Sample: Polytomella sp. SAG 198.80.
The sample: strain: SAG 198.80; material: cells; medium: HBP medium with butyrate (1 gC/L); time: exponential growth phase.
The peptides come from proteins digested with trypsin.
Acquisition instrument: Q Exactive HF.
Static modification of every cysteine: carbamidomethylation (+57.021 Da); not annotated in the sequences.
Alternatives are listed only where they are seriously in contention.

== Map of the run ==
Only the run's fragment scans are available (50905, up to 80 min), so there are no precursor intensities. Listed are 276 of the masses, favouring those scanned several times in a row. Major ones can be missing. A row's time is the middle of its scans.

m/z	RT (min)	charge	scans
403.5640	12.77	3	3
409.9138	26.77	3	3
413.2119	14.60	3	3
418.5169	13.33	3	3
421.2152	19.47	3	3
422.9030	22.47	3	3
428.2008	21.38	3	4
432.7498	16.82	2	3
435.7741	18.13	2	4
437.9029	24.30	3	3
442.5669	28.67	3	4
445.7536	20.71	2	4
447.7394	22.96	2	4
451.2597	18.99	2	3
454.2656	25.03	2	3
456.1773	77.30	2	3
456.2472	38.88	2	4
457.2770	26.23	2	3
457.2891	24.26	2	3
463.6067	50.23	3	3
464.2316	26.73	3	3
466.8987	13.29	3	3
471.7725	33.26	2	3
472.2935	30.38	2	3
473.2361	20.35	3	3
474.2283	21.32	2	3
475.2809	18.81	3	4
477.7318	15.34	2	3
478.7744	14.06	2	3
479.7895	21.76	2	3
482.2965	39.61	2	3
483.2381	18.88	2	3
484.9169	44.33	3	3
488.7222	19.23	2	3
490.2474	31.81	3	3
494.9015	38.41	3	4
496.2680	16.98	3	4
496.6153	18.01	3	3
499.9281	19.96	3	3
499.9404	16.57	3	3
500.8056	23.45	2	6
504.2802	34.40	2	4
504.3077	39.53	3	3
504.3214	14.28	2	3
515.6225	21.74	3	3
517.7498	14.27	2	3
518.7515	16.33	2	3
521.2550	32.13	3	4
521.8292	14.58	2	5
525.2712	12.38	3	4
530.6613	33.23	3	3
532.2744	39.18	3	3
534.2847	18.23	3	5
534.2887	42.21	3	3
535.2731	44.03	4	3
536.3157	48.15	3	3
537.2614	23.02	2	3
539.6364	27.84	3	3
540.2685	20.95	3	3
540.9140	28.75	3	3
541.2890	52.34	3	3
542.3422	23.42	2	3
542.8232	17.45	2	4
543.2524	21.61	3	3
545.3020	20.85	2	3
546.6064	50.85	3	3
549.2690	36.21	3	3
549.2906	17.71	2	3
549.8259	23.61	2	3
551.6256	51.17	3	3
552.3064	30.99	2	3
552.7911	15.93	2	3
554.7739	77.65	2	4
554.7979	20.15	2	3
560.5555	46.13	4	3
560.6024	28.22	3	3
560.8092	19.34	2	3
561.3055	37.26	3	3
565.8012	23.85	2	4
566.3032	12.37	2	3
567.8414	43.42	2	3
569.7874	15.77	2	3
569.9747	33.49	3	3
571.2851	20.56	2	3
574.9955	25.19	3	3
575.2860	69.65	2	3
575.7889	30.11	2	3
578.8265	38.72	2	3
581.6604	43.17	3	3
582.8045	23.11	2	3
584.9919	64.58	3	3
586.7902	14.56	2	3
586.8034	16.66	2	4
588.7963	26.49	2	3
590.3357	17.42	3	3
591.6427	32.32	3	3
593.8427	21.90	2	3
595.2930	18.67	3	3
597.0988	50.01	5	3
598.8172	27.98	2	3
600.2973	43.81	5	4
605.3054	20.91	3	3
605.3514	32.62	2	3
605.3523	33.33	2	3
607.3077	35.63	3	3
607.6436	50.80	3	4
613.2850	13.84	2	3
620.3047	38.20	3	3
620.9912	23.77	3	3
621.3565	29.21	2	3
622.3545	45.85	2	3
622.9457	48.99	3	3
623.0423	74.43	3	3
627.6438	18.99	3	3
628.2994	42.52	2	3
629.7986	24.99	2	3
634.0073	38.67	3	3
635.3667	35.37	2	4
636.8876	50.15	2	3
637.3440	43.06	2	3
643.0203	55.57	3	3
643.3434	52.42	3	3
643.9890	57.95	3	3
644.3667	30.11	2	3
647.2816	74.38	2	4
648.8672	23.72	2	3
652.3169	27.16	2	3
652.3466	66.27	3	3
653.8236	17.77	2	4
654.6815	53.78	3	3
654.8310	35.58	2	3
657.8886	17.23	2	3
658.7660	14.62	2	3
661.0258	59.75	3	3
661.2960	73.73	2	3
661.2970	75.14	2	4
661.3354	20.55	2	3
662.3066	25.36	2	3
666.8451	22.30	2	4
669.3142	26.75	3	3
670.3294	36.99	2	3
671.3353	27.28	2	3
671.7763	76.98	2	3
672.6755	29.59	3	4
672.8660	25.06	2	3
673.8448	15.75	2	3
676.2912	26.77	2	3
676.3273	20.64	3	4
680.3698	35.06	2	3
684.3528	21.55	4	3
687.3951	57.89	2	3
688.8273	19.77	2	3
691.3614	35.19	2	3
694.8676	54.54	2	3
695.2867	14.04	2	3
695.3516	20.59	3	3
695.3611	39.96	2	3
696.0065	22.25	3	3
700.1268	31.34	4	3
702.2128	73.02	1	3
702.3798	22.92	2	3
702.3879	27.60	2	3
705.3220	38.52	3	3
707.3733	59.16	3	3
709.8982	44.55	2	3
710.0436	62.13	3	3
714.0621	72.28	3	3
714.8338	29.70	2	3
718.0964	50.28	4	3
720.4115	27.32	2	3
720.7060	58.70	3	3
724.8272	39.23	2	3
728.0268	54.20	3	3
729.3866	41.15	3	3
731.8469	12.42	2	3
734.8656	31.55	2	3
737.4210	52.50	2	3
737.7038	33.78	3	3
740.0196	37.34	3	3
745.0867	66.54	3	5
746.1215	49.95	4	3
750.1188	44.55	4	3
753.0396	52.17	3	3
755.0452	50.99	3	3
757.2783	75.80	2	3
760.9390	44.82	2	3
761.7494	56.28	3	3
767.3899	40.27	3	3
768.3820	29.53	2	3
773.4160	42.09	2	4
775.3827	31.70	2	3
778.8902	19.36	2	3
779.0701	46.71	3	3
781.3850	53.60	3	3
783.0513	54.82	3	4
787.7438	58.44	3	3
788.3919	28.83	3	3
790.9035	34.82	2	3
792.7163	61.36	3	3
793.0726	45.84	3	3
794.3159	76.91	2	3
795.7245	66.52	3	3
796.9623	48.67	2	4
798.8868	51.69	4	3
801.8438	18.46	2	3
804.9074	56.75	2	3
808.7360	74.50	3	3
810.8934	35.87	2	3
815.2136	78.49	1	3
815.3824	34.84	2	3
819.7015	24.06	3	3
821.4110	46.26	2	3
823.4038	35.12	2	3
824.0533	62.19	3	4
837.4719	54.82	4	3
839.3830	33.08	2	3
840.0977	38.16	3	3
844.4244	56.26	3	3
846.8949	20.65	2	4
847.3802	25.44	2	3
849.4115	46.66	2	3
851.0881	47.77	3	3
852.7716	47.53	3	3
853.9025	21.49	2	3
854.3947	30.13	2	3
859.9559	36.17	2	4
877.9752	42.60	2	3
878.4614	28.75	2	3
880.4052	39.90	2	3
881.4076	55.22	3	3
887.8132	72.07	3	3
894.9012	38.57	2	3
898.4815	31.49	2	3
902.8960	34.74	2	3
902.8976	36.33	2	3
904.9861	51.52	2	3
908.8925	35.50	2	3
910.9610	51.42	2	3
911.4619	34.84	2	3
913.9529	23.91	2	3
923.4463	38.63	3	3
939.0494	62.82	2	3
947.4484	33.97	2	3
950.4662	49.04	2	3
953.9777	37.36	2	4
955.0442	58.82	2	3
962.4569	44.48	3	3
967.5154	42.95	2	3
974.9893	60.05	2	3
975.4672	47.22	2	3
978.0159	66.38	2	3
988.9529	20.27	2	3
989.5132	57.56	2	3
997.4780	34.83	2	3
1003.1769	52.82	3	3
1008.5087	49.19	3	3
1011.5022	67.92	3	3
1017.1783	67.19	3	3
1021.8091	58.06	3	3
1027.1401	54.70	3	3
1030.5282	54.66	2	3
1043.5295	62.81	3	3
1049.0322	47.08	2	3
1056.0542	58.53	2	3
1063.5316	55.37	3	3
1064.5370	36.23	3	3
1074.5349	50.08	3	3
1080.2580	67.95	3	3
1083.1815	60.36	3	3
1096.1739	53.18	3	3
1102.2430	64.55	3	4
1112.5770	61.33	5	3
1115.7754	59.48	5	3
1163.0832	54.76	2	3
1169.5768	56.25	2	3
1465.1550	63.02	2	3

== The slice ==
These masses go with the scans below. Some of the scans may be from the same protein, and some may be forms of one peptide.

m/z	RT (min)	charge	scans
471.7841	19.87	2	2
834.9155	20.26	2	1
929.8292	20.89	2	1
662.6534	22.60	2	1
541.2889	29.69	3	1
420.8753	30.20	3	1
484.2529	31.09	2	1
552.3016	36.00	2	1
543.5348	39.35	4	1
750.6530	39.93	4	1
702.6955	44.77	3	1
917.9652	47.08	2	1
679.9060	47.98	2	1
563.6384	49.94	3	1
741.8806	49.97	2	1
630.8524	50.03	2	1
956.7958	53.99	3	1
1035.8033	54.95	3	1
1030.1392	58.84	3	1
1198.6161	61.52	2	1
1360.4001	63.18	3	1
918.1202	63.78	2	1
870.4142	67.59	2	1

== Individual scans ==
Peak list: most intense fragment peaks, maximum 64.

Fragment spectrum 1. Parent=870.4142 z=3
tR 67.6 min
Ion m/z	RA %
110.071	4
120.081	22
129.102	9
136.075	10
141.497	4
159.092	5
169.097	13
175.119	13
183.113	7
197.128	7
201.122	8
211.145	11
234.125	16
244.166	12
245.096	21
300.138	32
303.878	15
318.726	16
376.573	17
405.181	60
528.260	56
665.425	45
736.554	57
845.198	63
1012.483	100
Marked peaks: no assignments
Sequence: not identified

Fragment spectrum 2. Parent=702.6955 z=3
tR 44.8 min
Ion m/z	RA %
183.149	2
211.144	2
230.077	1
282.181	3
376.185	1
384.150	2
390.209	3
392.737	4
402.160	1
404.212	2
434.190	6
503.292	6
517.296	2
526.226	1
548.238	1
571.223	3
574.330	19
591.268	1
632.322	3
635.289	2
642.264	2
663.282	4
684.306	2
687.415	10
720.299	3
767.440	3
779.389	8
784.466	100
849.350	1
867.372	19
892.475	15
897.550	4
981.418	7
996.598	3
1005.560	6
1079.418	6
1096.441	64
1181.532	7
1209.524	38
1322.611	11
Marked peaks: 390.209 y4, 503.292 y5 +I, 574.330 y6 +A, 687.415 y7 +L, 784.466 y8 +P, 392.737 y8^2, 897.550 y9 +I, 230.077 b2 +DN, 526.226 b5 +PQA, 663.282 b6 +H, 720.299 b7 +G, 867.372 b8 +F, 434.190 b8^2, 981.418 b10 +GG, 1096.441 b11 +D, 1209.524 b12 +I, 1322.611 b13 +I, 767.440 y8-NH3, 1079.418 b11-NH3, 635.289 a6, 1181.532 a12, 183.149 internal IP-CO, 211.144 internal IP, 282.181 internal PLA
Sequence: DNPQAHGFGGDIIPLAIASGR
Assignment confidence: 0.99

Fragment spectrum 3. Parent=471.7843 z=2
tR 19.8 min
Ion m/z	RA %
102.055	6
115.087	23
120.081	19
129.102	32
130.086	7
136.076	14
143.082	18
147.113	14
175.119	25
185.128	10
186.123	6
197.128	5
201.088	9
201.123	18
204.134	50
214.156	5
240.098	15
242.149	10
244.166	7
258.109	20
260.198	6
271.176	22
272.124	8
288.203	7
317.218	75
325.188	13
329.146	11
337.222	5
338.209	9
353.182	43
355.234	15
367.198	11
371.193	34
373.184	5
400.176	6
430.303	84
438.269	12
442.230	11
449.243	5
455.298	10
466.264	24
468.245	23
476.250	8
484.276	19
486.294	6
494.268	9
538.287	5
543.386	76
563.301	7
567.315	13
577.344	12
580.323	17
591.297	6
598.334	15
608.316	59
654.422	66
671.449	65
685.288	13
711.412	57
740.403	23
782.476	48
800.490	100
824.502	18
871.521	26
Marked peaks: 147.113 y1 +K, 430.303 y4 +VLA, 871.521 y9, 185.128 b2 +AL, 371.193 b4 +AD, 442.230 b5 +A, 129.102 y1-H2O, 130.086 y1-NH3, 201.123 y2-NH3, 353.182 b4-H2O
Sequence: ALADAAVLAK
Assignment confidence: 0.95

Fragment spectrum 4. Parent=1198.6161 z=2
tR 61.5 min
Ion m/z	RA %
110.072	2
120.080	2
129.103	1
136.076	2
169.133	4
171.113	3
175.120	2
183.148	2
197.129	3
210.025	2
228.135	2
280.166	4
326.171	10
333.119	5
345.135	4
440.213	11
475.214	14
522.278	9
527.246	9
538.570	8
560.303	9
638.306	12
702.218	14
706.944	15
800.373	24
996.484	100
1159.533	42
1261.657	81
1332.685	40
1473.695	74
Marked peaks: 522.278 y4, 800.373 y6 +YD, 996.484 y8 +PV, 1159.533 y9 +Y, 1473.695 y13, 171.113 b2 +AV, 129.103 y1-H2O, 169.133 internal PV-CO, 197.129 internal PV, 228.135 internal LGG, 326.171 internal PVE, 440.213 internal PVEN, 475.214 internal PVYD, 527.246 internal PVENS, 136.076 Y immonium
Sequence: AVLPVENSLGGSIYPVYDLMMK
Assignment confidence: 0.90

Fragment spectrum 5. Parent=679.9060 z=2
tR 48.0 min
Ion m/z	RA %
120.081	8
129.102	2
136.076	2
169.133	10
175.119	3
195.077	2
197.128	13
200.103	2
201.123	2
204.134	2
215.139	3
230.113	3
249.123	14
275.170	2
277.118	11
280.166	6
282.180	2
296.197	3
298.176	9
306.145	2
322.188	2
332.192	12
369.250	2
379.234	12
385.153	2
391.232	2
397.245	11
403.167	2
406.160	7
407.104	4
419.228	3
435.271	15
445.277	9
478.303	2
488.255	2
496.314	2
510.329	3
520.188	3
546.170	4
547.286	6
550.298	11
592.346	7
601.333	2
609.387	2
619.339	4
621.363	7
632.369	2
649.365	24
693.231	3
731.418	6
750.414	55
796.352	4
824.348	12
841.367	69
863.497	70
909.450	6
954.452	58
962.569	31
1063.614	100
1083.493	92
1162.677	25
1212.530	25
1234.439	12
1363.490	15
Marked peaks: 204.134 y2 +GK, 275.170 y3 +A, 332.192 y4 +G, 445.277 y5 +L, 592.346 y6 +F, 649.365 y7 +G, 750.414 y8 +T, 863.497 y9 +I, 962.569 y10 +V, 1063.614 y11 +T, 1162.677 y12 +V, 197.128 b2 +VP, 296.197 b3 +V, 397.245 b4 +T, 496.314 b5 +V, 129.102 y1-H2O, 621.363 y13-H2O^2, 379.234 b4-H2O, 478.303 b5-H2O, 169.133 a2, 369.250 a4, 201.123 internal VT, 215.139 internal IT, 280.166 internal PVT-H2O, 298.176 internal PVT, 306.145 internal TGF, 419.228 internal ITGF, 510.329 internal PVTVI, 120.081 F immonium
Sequence: VPVTVITGFLGAGK
Assignment confidence: 0.99
Another precursor seems to contribute: FEELCMDLFR, charge 2, m/z 680.31; its peaks: 175.119 y1, 277.118 b2, 322.188 y2, 406.160 b3, 435.271 y3, 550.298 y4, 841.367 y6, 954.452 y7, 1083.493 y8, 1212.530 y9

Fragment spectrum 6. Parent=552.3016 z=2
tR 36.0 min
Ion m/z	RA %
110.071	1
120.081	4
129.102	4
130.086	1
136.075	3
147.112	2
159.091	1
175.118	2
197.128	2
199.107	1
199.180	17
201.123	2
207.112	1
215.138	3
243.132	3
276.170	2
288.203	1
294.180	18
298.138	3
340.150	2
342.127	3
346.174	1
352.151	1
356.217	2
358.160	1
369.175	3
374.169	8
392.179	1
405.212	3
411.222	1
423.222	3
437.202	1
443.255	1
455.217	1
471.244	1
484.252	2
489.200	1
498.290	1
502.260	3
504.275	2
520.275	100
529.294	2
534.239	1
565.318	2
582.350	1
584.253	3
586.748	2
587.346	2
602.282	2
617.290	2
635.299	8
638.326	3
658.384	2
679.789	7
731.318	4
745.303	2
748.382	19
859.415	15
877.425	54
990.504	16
Marked peaks: 147.112 y1 +K, 294.180 y2 +F, 423.222 y3 +E, 520.275 y4 +P, 635.299 y5 +D, 748.382 y6 +L, 877.425 y7 +E, 990.504 y8 +L, 356.217 b3 +LLE, 129.102 y1-H2O, 130.086 y1-NH3, 276.170 y2-H2O, 405.212 y3-H2O, 502.260 y4-H2O, 617.290 y5-H2O, 859.415 y7-H2O, 199.180 a2, 215.138 internal LE-CO, 243.132 internal LE, 340.150 internal ELD-H2O, 342.127 internal DPE, 358.160 internal ELD, 374.169 internal PEF, 471.244 internal LELD, 120.081 F immonium
Sequence: LLELDPEFK
Assignment confidence: 0.99

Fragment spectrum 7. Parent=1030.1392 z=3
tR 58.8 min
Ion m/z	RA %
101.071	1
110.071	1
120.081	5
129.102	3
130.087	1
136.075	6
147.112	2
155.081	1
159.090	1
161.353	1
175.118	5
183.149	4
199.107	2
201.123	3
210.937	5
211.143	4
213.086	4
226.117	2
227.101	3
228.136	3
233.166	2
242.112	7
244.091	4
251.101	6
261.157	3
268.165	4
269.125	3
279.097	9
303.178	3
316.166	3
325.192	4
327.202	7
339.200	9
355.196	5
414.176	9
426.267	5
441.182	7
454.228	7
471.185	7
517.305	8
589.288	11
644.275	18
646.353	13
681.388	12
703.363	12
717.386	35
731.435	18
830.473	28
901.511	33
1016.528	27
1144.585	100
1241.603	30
Marked peaks: 175.118 y1 +R, 303.178 y3 +GA, 517.305 y5 +LT, 646.353 y6 +E, 717.386 y7 +A, 830.473 y8 +L, 901.511 y9 +A, 1016.528 y10 +D, 1144.585 y11 +Q, 414.176 b3 +EFH, 644.275 b5 +VM, 199.107 internal PE-CO, 227.101 internal PE, 228.136 internal NI, 244.091 internal QD, 101.071 Q immonium, 110.071 H immonium, 120.081 F immonium
Sequence: EFHVMELESNPECDNIQDALAELTGAR
Assignment confidence: 0.90

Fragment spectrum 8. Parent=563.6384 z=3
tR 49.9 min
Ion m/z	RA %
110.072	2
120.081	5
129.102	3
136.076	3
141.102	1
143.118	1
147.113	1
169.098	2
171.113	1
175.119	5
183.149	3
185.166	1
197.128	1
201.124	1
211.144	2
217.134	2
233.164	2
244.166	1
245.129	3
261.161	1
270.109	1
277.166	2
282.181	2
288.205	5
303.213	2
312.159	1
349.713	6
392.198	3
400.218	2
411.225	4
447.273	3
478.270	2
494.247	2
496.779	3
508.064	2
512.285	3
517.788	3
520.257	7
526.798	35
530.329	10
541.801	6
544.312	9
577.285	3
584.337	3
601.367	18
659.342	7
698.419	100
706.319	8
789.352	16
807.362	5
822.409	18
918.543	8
Marked peaks: 175.119 y1 +R, 288.205 y2 +L, 530.329 y4 +LE, 601.367 y5 +A, 698.419 y6 +P, 349.713 y6^2, 245.129 b2 +PF, 392.198 b3 +F, 520.257 b4 +Q, 706.319 b6 +GE, 807.362 b7 +T, 400.218 y3-NH3, 584.337 y5-NH3, 789.352 b7-H2O, 217.134 a2, 141.102 internal PA-CO, 169.098 internal PA, 183.149 internal LP-CO, 211.144 internal LP, 282.181 internal ALP, 411.225 internal PALE, 120.081 F immonium
Sequence: PFFQGETALPALELR
Assignment confidence: 0.99

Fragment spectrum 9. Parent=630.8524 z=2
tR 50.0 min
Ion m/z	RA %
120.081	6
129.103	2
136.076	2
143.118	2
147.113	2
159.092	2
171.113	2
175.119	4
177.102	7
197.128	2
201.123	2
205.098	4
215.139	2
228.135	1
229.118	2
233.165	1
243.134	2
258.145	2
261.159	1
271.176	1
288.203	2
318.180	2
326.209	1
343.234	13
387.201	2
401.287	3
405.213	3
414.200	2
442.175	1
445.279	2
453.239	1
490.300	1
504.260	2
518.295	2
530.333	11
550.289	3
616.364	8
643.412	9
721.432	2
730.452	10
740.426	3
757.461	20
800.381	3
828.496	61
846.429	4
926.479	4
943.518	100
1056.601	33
Marked peaks: 175.119 y1 +R, 288.203 y2 +L, 401.287 y3 +L, 530.333 y4 +E, 643.412 y5 +L, 757.461 y6 +N, 828.496 y7 +A, 943.518 y8 +D, 1056.601 y9 +L, 205.098 b2 +GF, 318.180 b3 +L, 271.176 y2-NH3, 740.426 y6-NH3, 926.479 y8-NH3, 177.102 a2, 201.123 internal LD-CO, 215.139 internal LE-CO, 228.135 internal NL, 229.118 internal LD, 233.165 internal FL-CO, 243.134 internal LE, 261.159 internal FL, 414.200 internal LDAN, 120.081 F immonium
Sequence: GFLDANLELLR
Assignment confidence: 0.99

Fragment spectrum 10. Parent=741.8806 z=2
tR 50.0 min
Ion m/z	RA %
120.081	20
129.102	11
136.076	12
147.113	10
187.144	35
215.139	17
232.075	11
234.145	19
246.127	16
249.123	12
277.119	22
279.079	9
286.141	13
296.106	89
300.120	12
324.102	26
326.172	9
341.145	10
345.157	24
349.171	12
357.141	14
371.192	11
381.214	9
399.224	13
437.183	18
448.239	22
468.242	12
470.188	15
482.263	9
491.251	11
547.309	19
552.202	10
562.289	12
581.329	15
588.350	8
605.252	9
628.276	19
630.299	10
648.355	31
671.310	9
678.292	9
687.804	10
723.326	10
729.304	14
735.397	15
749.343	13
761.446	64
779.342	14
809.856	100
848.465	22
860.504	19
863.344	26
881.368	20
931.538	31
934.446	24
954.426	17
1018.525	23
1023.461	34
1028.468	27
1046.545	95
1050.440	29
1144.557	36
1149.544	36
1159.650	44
Marked peaks: 147.113 y1 +K, 234.145 y2 +S, 349.171 y3 +D, 448.239 y4 +V, 547.309 y5 +V, 648.355 y6 +T, 761.446 y7 +L, 860.504 y8 +V, 931.538 y9 +A, 1159.650 y11 +LD, 324.102 b2 +CY, 437.183 b3 +L, 552.202 b4 +D, 129.102 y1-H2O, 296.106 a2, 286.141 internal DAV, 399.224 internal LDAV, 136.076 Y immonium
Sequence: CYLDAVLTVVDSK
Assignment confidence: 0.99

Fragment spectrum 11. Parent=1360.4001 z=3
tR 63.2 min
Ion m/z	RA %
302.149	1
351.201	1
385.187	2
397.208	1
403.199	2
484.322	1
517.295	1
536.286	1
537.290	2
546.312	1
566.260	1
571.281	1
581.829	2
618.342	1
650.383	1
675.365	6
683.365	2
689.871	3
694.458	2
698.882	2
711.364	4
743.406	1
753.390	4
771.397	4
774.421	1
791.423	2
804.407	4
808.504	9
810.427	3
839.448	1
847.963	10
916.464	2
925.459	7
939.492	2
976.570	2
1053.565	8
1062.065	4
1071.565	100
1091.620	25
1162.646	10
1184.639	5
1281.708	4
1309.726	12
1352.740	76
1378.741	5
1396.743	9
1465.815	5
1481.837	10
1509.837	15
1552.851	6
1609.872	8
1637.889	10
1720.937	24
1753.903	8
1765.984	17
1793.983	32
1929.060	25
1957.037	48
Marked peaks: no assignments
Sequence: no confident match

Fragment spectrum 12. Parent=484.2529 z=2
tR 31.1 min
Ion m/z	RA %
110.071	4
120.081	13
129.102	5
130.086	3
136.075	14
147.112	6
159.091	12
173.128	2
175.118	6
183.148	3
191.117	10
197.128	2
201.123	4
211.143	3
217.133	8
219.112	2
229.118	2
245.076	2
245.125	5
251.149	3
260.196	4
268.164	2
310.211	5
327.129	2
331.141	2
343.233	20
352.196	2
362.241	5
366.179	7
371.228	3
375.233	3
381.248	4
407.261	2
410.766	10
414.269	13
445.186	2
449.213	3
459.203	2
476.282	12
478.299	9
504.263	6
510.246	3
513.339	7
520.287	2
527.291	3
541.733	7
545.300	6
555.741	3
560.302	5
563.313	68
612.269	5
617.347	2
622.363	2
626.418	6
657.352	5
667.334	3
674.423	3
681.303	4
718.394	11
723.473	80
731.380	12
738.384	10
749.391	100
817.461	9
Marked peaks: 175.118 y1 +R, 375.233 y3 +LS, 476.282 y4 +T, 563.313 y5 +S, 749.391 y6 +W, 219.112 b2 +AF, 245.125 y2-NH3, 545.300 y5-H2O, 731.380 y6-H2O, 191.117 a2, 173.128 internal LS-CO, 201.123 internal LS, 120.081 F immonium, 159.091 W immonium
Sequence: AFWSTLSR
Assignment confidence: 0.99

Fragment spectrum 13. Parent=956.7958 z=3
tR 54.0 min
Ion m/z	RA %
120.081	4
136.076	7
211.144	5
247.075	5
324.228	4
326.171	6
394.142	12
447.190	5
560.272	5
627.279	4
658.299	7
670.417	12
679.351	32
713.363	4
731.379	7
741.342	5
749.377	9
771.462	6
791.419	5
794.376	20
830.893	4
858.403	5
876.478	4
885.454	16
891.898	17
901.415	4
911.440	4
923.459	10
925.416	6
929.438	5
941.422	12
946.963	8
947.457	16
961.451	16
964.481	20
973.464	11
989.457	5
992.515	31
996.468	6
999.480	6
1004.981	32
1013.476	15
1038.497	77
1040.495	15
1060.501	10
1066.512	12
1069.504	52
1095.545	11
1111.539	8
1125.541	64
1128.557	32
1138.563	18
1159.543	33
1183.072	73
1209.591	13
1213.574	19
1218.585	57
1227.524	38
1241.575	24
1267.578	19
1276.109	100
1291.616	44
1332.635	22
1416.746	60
Marked peaks: 679.351 y6, 794.376 y7 +D, 1038.497 y9 +PF, 1125.541 y10 +S, 891.898 y15^2, 1004.981 y17^2 +LL, 1069.504 y18^2 +E, 1183.072 y20^2 +NL, 1218.585 y21^2 +A, 1276.109 y22^2 +D, 1332.635 y23^2 +L, 731.379 b7, 964.481 b17^2, 996.468 y17-NH3^2, 1060.501 y18-H2O^2, 1209.591 y21-H2O^2, 1267.578 y22-NH3^2, 713.363 b7-H2O, 447.190 internal SPFD, 120.081 F immonium
Sequence: GFLDANLELLREENESPFDAQAFSR
Assignment confidence: 0.99

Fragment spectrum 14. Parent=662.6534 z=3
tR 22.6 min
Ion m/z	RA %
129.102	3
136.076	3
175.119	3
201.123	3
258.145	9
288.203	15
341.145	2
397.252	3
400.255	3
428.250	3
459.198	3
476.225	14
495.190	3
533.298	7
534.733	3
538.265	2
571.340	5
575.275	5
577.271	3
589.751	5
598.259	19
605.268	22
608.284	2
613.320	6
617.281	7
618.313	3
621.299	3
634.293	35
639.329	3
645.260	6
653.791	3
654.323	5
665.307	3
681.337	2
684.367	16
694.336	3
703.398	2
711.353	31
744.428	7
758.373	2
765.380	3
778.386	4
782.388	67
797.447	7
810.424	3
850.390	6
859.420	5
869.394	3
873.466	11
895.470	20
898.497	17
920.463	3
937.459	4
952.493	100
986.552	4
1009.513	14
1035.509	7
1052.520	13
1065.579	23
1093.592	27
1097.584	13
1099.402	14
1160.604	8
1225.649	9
Marked peaks: 397.252 y3 +HLK, 613.320 y5 +SE, 684.367 y6 +A, 797.447 y7 +I, 898.497 y8 +T, 1097.584 y10 +AQ, 1225.649 y12 +GA, 129.102 y1-H2O, 1009.513 y9-NH3
Sequence: EEVDDTAGAAQTIASEHLK isolated at M+1
Assignment confidence: 0.90

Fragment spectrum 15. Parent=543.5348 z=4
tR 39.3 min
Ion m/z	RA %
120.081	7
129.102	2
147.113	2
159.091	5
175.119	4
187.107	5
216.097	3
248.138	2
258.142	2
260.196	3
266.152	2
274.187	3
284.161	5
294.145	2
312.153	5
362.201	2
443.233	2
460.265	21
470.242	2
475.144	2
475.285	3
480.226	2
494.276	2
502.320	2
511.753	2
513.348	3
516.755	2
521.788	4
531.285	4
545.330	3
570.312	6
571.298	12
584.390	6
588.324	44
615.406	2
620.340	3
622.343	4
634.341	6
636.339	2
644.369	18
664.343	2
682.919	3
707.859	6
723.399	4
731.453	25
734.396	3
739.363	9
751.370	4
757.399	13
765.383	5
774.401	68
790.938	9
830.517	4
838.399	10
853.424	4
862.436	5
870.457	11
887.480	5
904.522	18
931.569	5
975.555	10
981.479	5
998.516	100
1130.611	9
Marked peaks: 147.113 y1 +K, 260.196 y2 +L, 502.320 y4 +LE, 615.406 y5 +I, 1130.611 y9, 634.341 y10^2 +H, 734.396 y12^2 +SL, 790.938 y13^2 +L, 129.102 y1-H2O, 475.144 b4-NH3, 120.081 F immonium
Sequence: FNDDVLSLHKEEEILELK
Assignment confidence: 0.90

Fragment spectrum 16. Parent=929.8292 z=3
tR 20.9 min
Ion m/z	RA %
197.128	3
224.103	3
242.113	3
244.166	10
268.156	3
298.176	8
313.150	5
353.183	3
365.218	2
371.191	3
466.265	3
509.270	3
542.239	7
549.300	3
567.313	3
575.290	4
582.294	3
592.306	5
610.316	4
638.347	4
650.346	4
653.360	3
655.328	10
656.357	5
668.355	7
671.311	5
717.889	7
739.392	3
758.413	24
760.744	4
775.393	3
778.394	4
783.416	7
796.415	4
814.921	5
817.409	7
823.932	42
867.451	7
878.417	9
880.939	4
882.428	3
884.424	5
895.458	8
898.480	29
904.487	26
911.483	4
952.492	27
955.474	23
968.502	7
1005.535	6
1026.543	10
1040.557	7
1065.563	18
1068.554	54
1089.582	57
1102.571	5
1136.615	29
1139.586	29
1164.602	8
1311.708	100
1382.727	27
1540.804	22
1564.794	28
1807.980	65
Marked peaks: 244.166 y2 +PK, 898.480 y9, 1311.708 y13, 656.357 y13^2, 1540.804 y16 +SAA, 1807.980 y19 +PVA, 904.487 y19^2, 1005.535 y21^2 +TT, 1089.582 y23^2 +PA, 242.113 b3 +GSP, 313.150 b4 +A, 509.270 b6 +PV, 610.316 b7 +T, 224.103 b3-H2O, 592.306 b7-H2O, 197.128 internal PV, 298.176 internal PVT, 353.183 internal SPAP, 365.218 internal PAPV, 371.191 internal TPAT, 466.265 internal PAPVT, 542.239 internal PAACAA, 567.313 internal PVTPAT
Sequence: GSPAPVTPATTPVASAAPSTKPAACAAIPK
Assignment confidence: 0.90

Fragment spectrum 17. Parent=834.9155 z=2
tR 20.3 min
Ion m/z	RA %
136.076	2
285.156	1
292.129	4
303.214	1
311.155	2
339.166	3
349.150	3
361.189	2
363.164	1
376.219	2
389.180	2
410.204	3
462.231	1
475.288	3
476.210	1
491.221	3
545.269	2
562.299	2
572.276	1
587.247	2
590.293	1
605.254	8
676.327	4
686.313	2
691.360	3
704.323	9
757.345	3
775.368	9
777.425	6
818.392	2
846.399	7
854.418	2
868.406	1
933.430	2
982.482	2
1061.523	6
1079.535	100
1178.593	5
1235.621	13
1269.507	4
Marked peaks: 376.219 y4, 475.288 y5 +V, 691.360 y7 +SE, 854.418 y8 +Y, 982.482 y10 +GA, 1079.535 y11 +P, 1178.593 y12 +V, 1235.621 y13 +G, 491.221 b5, 590.293 b6 +V, 1061.523 y11-H2O, 572.276 b6-H2O, 562.299 a6, 285.156 internal QGV, 292.129 internal YQ, 349.150 internal YQG, 363.164 internal AYQ, 389.180 internal PGAY, 476.210 internal PGAYS, 605.254 internal PGAYSE, 136.076 Y immonium
Sequence: AAYQGVPGAYSEVAASK
Assignment confidence: 0.99

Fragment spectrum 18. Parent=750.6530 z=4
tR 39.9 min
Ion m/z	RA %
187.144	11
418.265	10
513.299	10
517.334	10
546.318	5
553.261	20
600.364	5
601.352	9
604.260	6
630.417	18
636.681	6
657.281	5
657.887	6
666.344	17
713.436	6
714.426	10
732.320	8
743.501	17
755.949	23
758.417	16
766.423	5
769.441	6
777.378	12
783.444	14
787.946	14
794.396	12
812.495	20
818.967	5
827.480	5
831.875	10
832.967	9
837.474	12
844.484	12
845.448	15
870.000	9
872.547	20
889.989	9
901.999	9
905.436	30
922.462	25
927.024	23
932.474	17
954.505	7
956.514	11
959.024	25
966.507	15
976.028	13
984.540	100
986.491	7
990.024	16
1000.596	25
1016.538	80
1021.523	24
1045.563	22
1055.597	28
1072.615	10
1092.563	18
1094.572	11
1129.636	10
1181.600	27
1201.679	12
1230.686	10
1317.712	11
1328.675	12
Marked peaks: 553.261 y5, 666.344 y6 +I, 794.396 y7 +Q, 922.462 y8 +Q, 1021.523 y9 +V, 1092.563 y10 +A, 600.364 b5, 713.436 b6 +L, 827.480 b7 +N, 956.514 b8 +E, 1055.597 b9 +V, 783.444 b14^2, 832.967 b15^2 +V, 889.989 b16^2 +N, 954.505 b17^2 +E, 636.681 b17^3, 990.024 b18^2 +A, 777.378 y7-NH3, 905.436 y8-NH3, 1094.572 b20-H2O^2
Sequence: HVLLHLNEVKPEGVVNEAVQQIGYADK
Assignment confidence: 0.99

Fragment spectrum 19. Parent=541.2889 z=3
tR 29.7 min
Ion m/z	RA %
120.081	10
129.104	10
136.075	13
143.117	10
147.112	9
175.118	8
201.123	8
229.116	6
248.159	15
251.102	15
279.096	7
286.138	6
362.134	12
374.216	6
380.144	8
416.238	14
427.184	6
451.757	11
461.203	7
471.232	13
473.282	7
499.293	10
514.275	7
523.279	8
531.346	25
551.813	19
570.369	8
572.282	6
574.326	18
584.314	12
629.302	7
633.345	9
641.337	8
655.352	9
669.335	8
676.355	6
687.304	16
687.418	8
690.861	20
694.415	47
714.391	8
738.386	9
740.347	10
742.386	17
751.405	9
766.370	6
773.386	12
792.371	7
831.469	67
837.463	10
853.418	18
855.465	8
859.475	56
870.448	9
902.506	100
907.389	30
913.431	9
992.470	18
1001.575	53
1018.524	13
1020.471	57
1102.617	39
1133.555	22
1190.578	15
Marked peaks: no assignments
Sequence: none found

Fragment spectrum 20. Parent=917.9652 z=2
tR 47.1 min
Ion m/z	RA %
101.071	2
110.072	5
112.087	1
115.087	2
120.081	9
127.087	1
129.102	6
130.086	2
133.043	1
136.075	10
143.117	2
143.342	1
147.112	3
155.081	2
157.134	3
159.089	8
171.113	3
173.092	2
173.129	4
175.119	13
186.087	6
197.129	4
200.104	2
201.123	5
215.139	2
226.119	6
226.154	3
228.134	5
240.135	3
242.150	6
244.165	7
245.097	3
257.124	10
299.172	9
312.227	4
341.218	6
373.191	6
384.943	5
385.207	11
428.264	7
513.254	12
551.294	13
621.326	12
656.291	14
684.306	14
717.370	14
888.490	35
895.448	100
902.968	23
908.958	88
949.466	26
Marked peaks: no assignments
Sequence: unassigned

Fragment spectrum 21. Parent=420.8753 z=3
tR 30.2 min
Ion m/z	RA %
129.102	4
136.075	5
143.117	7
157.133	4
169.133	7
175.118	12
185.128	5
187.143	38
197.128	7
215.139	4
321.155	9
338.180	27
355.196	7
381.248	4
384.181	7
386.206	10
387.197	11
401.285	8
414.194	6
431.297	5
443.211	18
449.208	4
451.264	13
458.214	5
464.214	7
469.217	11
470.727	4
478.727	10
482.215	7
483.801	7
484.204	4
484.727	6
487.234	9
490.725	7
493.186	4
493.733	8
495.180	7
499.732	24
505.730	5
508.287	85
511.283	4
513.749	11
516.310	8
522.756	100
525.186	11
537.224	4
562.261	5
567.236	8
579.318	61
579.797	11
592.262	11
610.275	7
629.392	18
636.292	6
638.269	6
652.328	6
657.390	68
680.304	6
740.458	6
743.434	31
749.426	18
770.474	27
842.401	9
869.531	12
Marked peaks: no assignments
Sequence: no reliable match

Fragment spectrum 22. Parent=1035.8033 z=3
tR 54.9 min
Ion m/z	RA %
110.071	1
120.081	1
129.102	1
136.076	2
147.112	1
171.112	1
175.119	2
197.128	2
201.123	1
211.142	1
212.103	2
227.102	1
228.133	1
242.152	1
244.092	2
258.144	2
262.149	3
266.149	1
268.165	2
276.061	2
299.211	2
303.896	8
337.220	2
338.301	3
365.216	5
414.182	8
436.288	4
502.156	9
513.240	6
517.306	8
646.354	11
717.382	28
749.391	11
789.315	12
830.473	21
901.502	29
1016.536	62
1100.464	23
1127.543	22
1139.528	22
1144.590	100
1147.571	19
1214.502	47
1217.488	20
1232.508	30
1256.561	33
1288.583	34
Marked peaks: 175.119 y1 +R, 517.306 y5, 646.354 y6 +E, 717.382 y7 +A, 830.473 y8 +L, 901.502 y9 +A, 1016.536 y10 +D, 1144.590 y11 +Q, 414.182 b3 +EFH, 513.240 b4 +V, 789.315 b6 +M[+15.9949]E, 1232.508 b10, 1127.543 y11-NH3, 1100.464 b9-H2O, 1214.502 b10-H2O, 212.103 internal NP, 227.102 internal PE, 228.133 internal NI, 244.092 internal QD, 276.061 internal CD, 502.156 internal PECD, 110.071 H immonium, 120.081 F immonium
Sequence: EFHVM[+15.9949]ELESNPECDNIQDALAELTGAR isolated at M+1
Assignment confidence: 0.90

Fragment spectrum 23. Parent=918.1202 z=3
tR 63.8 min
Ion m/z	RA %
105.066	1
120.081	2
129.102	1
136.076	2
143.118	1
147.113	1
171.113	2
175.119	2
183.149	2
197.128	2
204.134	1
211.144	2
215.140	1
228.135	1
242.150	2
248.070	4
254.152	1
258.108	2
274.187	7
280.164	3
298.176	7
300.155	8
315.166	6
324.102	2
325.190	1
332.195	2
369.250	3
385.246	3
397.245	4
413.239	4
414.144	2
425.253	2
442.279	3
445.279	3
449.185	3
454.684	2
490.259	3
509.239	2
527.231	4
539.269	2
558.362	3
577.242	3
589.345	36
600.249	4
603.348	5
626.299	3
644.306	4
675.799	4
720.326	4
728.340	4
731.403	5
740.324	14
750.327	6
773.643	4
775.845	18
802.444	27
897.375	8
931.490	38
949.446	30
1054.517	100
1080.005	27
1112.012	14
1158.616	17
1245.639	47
Marked peaks: 147.113 y1 +K, 204.134 y2 +G, 332.195 y3 +Q, 445.279 y4 +I, 558.362 y5 +L, 949.446 y16^2, 1054.517 y18^2 +PL, 248.070 b2 +SC, 644.306 b6, 129.102 y1-H2O, 315.166 y3-NH3, 414.144 b4-H2O, 527.231 b5-H2O, 626.299 b6-H2O, 280.164 internal PSL-H2O, 298.176 internal PSL, 397.245 internal PSLV, 120.081 F immonium
Sequence: SCPSLVPLPCDRFEDAFMALIQGK isolated at M+1
Assignment confidence: 0.90

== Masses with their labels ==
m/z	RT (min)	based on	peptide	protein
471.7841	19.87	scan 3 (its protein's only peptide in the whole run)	ALADAAVLAK	Uncharacterized protein (A0A7S0YMK4) (rests on one peptide)
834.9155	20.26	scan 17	AAYQGVPGAYSEVAASK	Prephenate dehydratase domain-containing protein (A0A7S0UU47)
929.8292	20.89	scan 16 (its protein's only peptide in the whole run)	GSPAPVTPATTPVASAAPSTKPAACAAIPK	Uncharacterized protein (A0A7S0UYQ6) (rests on one peptide)
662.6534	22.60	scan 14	EEVDDTAGAAQTIASEHLK isolated at M+1	Prephenate dehydratase domain-containing protein (A0A7S0UU47)
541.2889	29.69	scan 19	unassigned	-
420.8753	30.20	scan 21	unassigned	-
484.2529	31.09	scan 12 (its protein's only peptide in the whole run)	AFWSTLSR	Lysosomal Pro-X carboxypeptidase (A0A7S0V7F5) (rests on one peptide)
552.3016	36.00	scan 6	LLELDPEFK	CobW/HypB/UreG nucleotide-binding domain-containing protein (A0A7S0ULM0)
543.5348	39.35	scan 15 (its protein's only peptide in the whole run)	FNDDVLSLHKEEEILELK	ubiquitinyl hydrolase 1 (A0A7S0VV50) (rests on one peptide)
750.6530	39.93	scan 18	HVLLHLNEVKPEGVVNEAVQQIGYADK	CobW/HypB/UreG nucleotide-binding domain-containing protein (A0A7S0ULM0)
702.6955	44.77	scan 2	DNPQAHGFGGDIIPLAIASGR	glucose-1-phosphate adenylyltransferase (A0A6U0V060)
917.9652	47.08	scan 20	unassigned	-
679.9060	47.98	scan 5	VPVTVITGFLGAGK	CobW/HypB/UreG nucleotide-binding domain-containing protein (A0A7S0ULM0)
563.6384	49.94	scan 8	PFFQGETALPALELR	glucose-1-phosphate adenylyltransferase (A0A6U0V060)
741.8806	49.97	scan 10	CYLDAVLTVVDSK	CobW/HypB/UreG nucleotide-binding domain-containing protein (A0A7S0ULM0)
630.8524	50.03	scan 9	GFLDANLELLR	glucose-1-phosphate adenylyltransferase (A0A6U0V060)
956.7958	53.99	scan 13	GFLDANLELLREENESPFDAQAFSR	glucose-1-phosphate adenylyltransferase (A0A6U0V060)
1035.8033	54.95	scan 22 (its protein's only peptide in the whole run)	EFHVM[+15.9949]ELESNPECDNIQDALAELTGAR isolated at M+1	Glutaredoxin domain-containing protein (A0A7S0UUK5) (rests on one peptide)
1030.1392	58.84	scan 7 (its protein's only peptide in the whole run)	EFHVMELESNPECDNIQDALAELTGAR	Glutaredoxin domain-containing protein (A0A7S0UUK5) (rests on one peptide)
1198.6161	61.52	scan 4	AVLPVENSLGGSIYPVYDLMMK	Prephenate dehydratase domain-containing protein (A0A7S0UU47)
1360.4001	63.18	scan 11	unassigned	-
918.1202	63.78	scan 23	SCPSLVPLPCDRFEDAFMALIQGK isolated at M+1	Prephenate dehydratase domain-containing protein (A0A7S0UU47)
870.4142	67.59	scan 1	unassigned	-

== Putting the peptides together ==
- Scans 2, 8, 9 and 13: 4 peptides of glucose-1-phosphate adenylyltransferase (PPAR00522_LOCUS6179, A0A6U0V060, Polytomella parva). These scans cover residues 335-355 and 375-414 of its 545 residues.
- Scans 4, 14, 17 and 23: 4 peptides of Prephenate dehydratase domain-containing protein (PPAR00522_LOCUS5723, A0A7S0UU47, Polytomella parva). These scans cover residues 108-148, 152-173 and 226-244 of its 427 residues.
- Scans 5, 6, 10 and 18: 4 peptides of CobW/HypB/UreG nucleotide-binding domain-containing protein (PPAR00522_LOCUS112, A0A7S0ULM0, Polytomella parva). These scans cover residues 13-26, 126-165 and 219-227 of its 286 residues.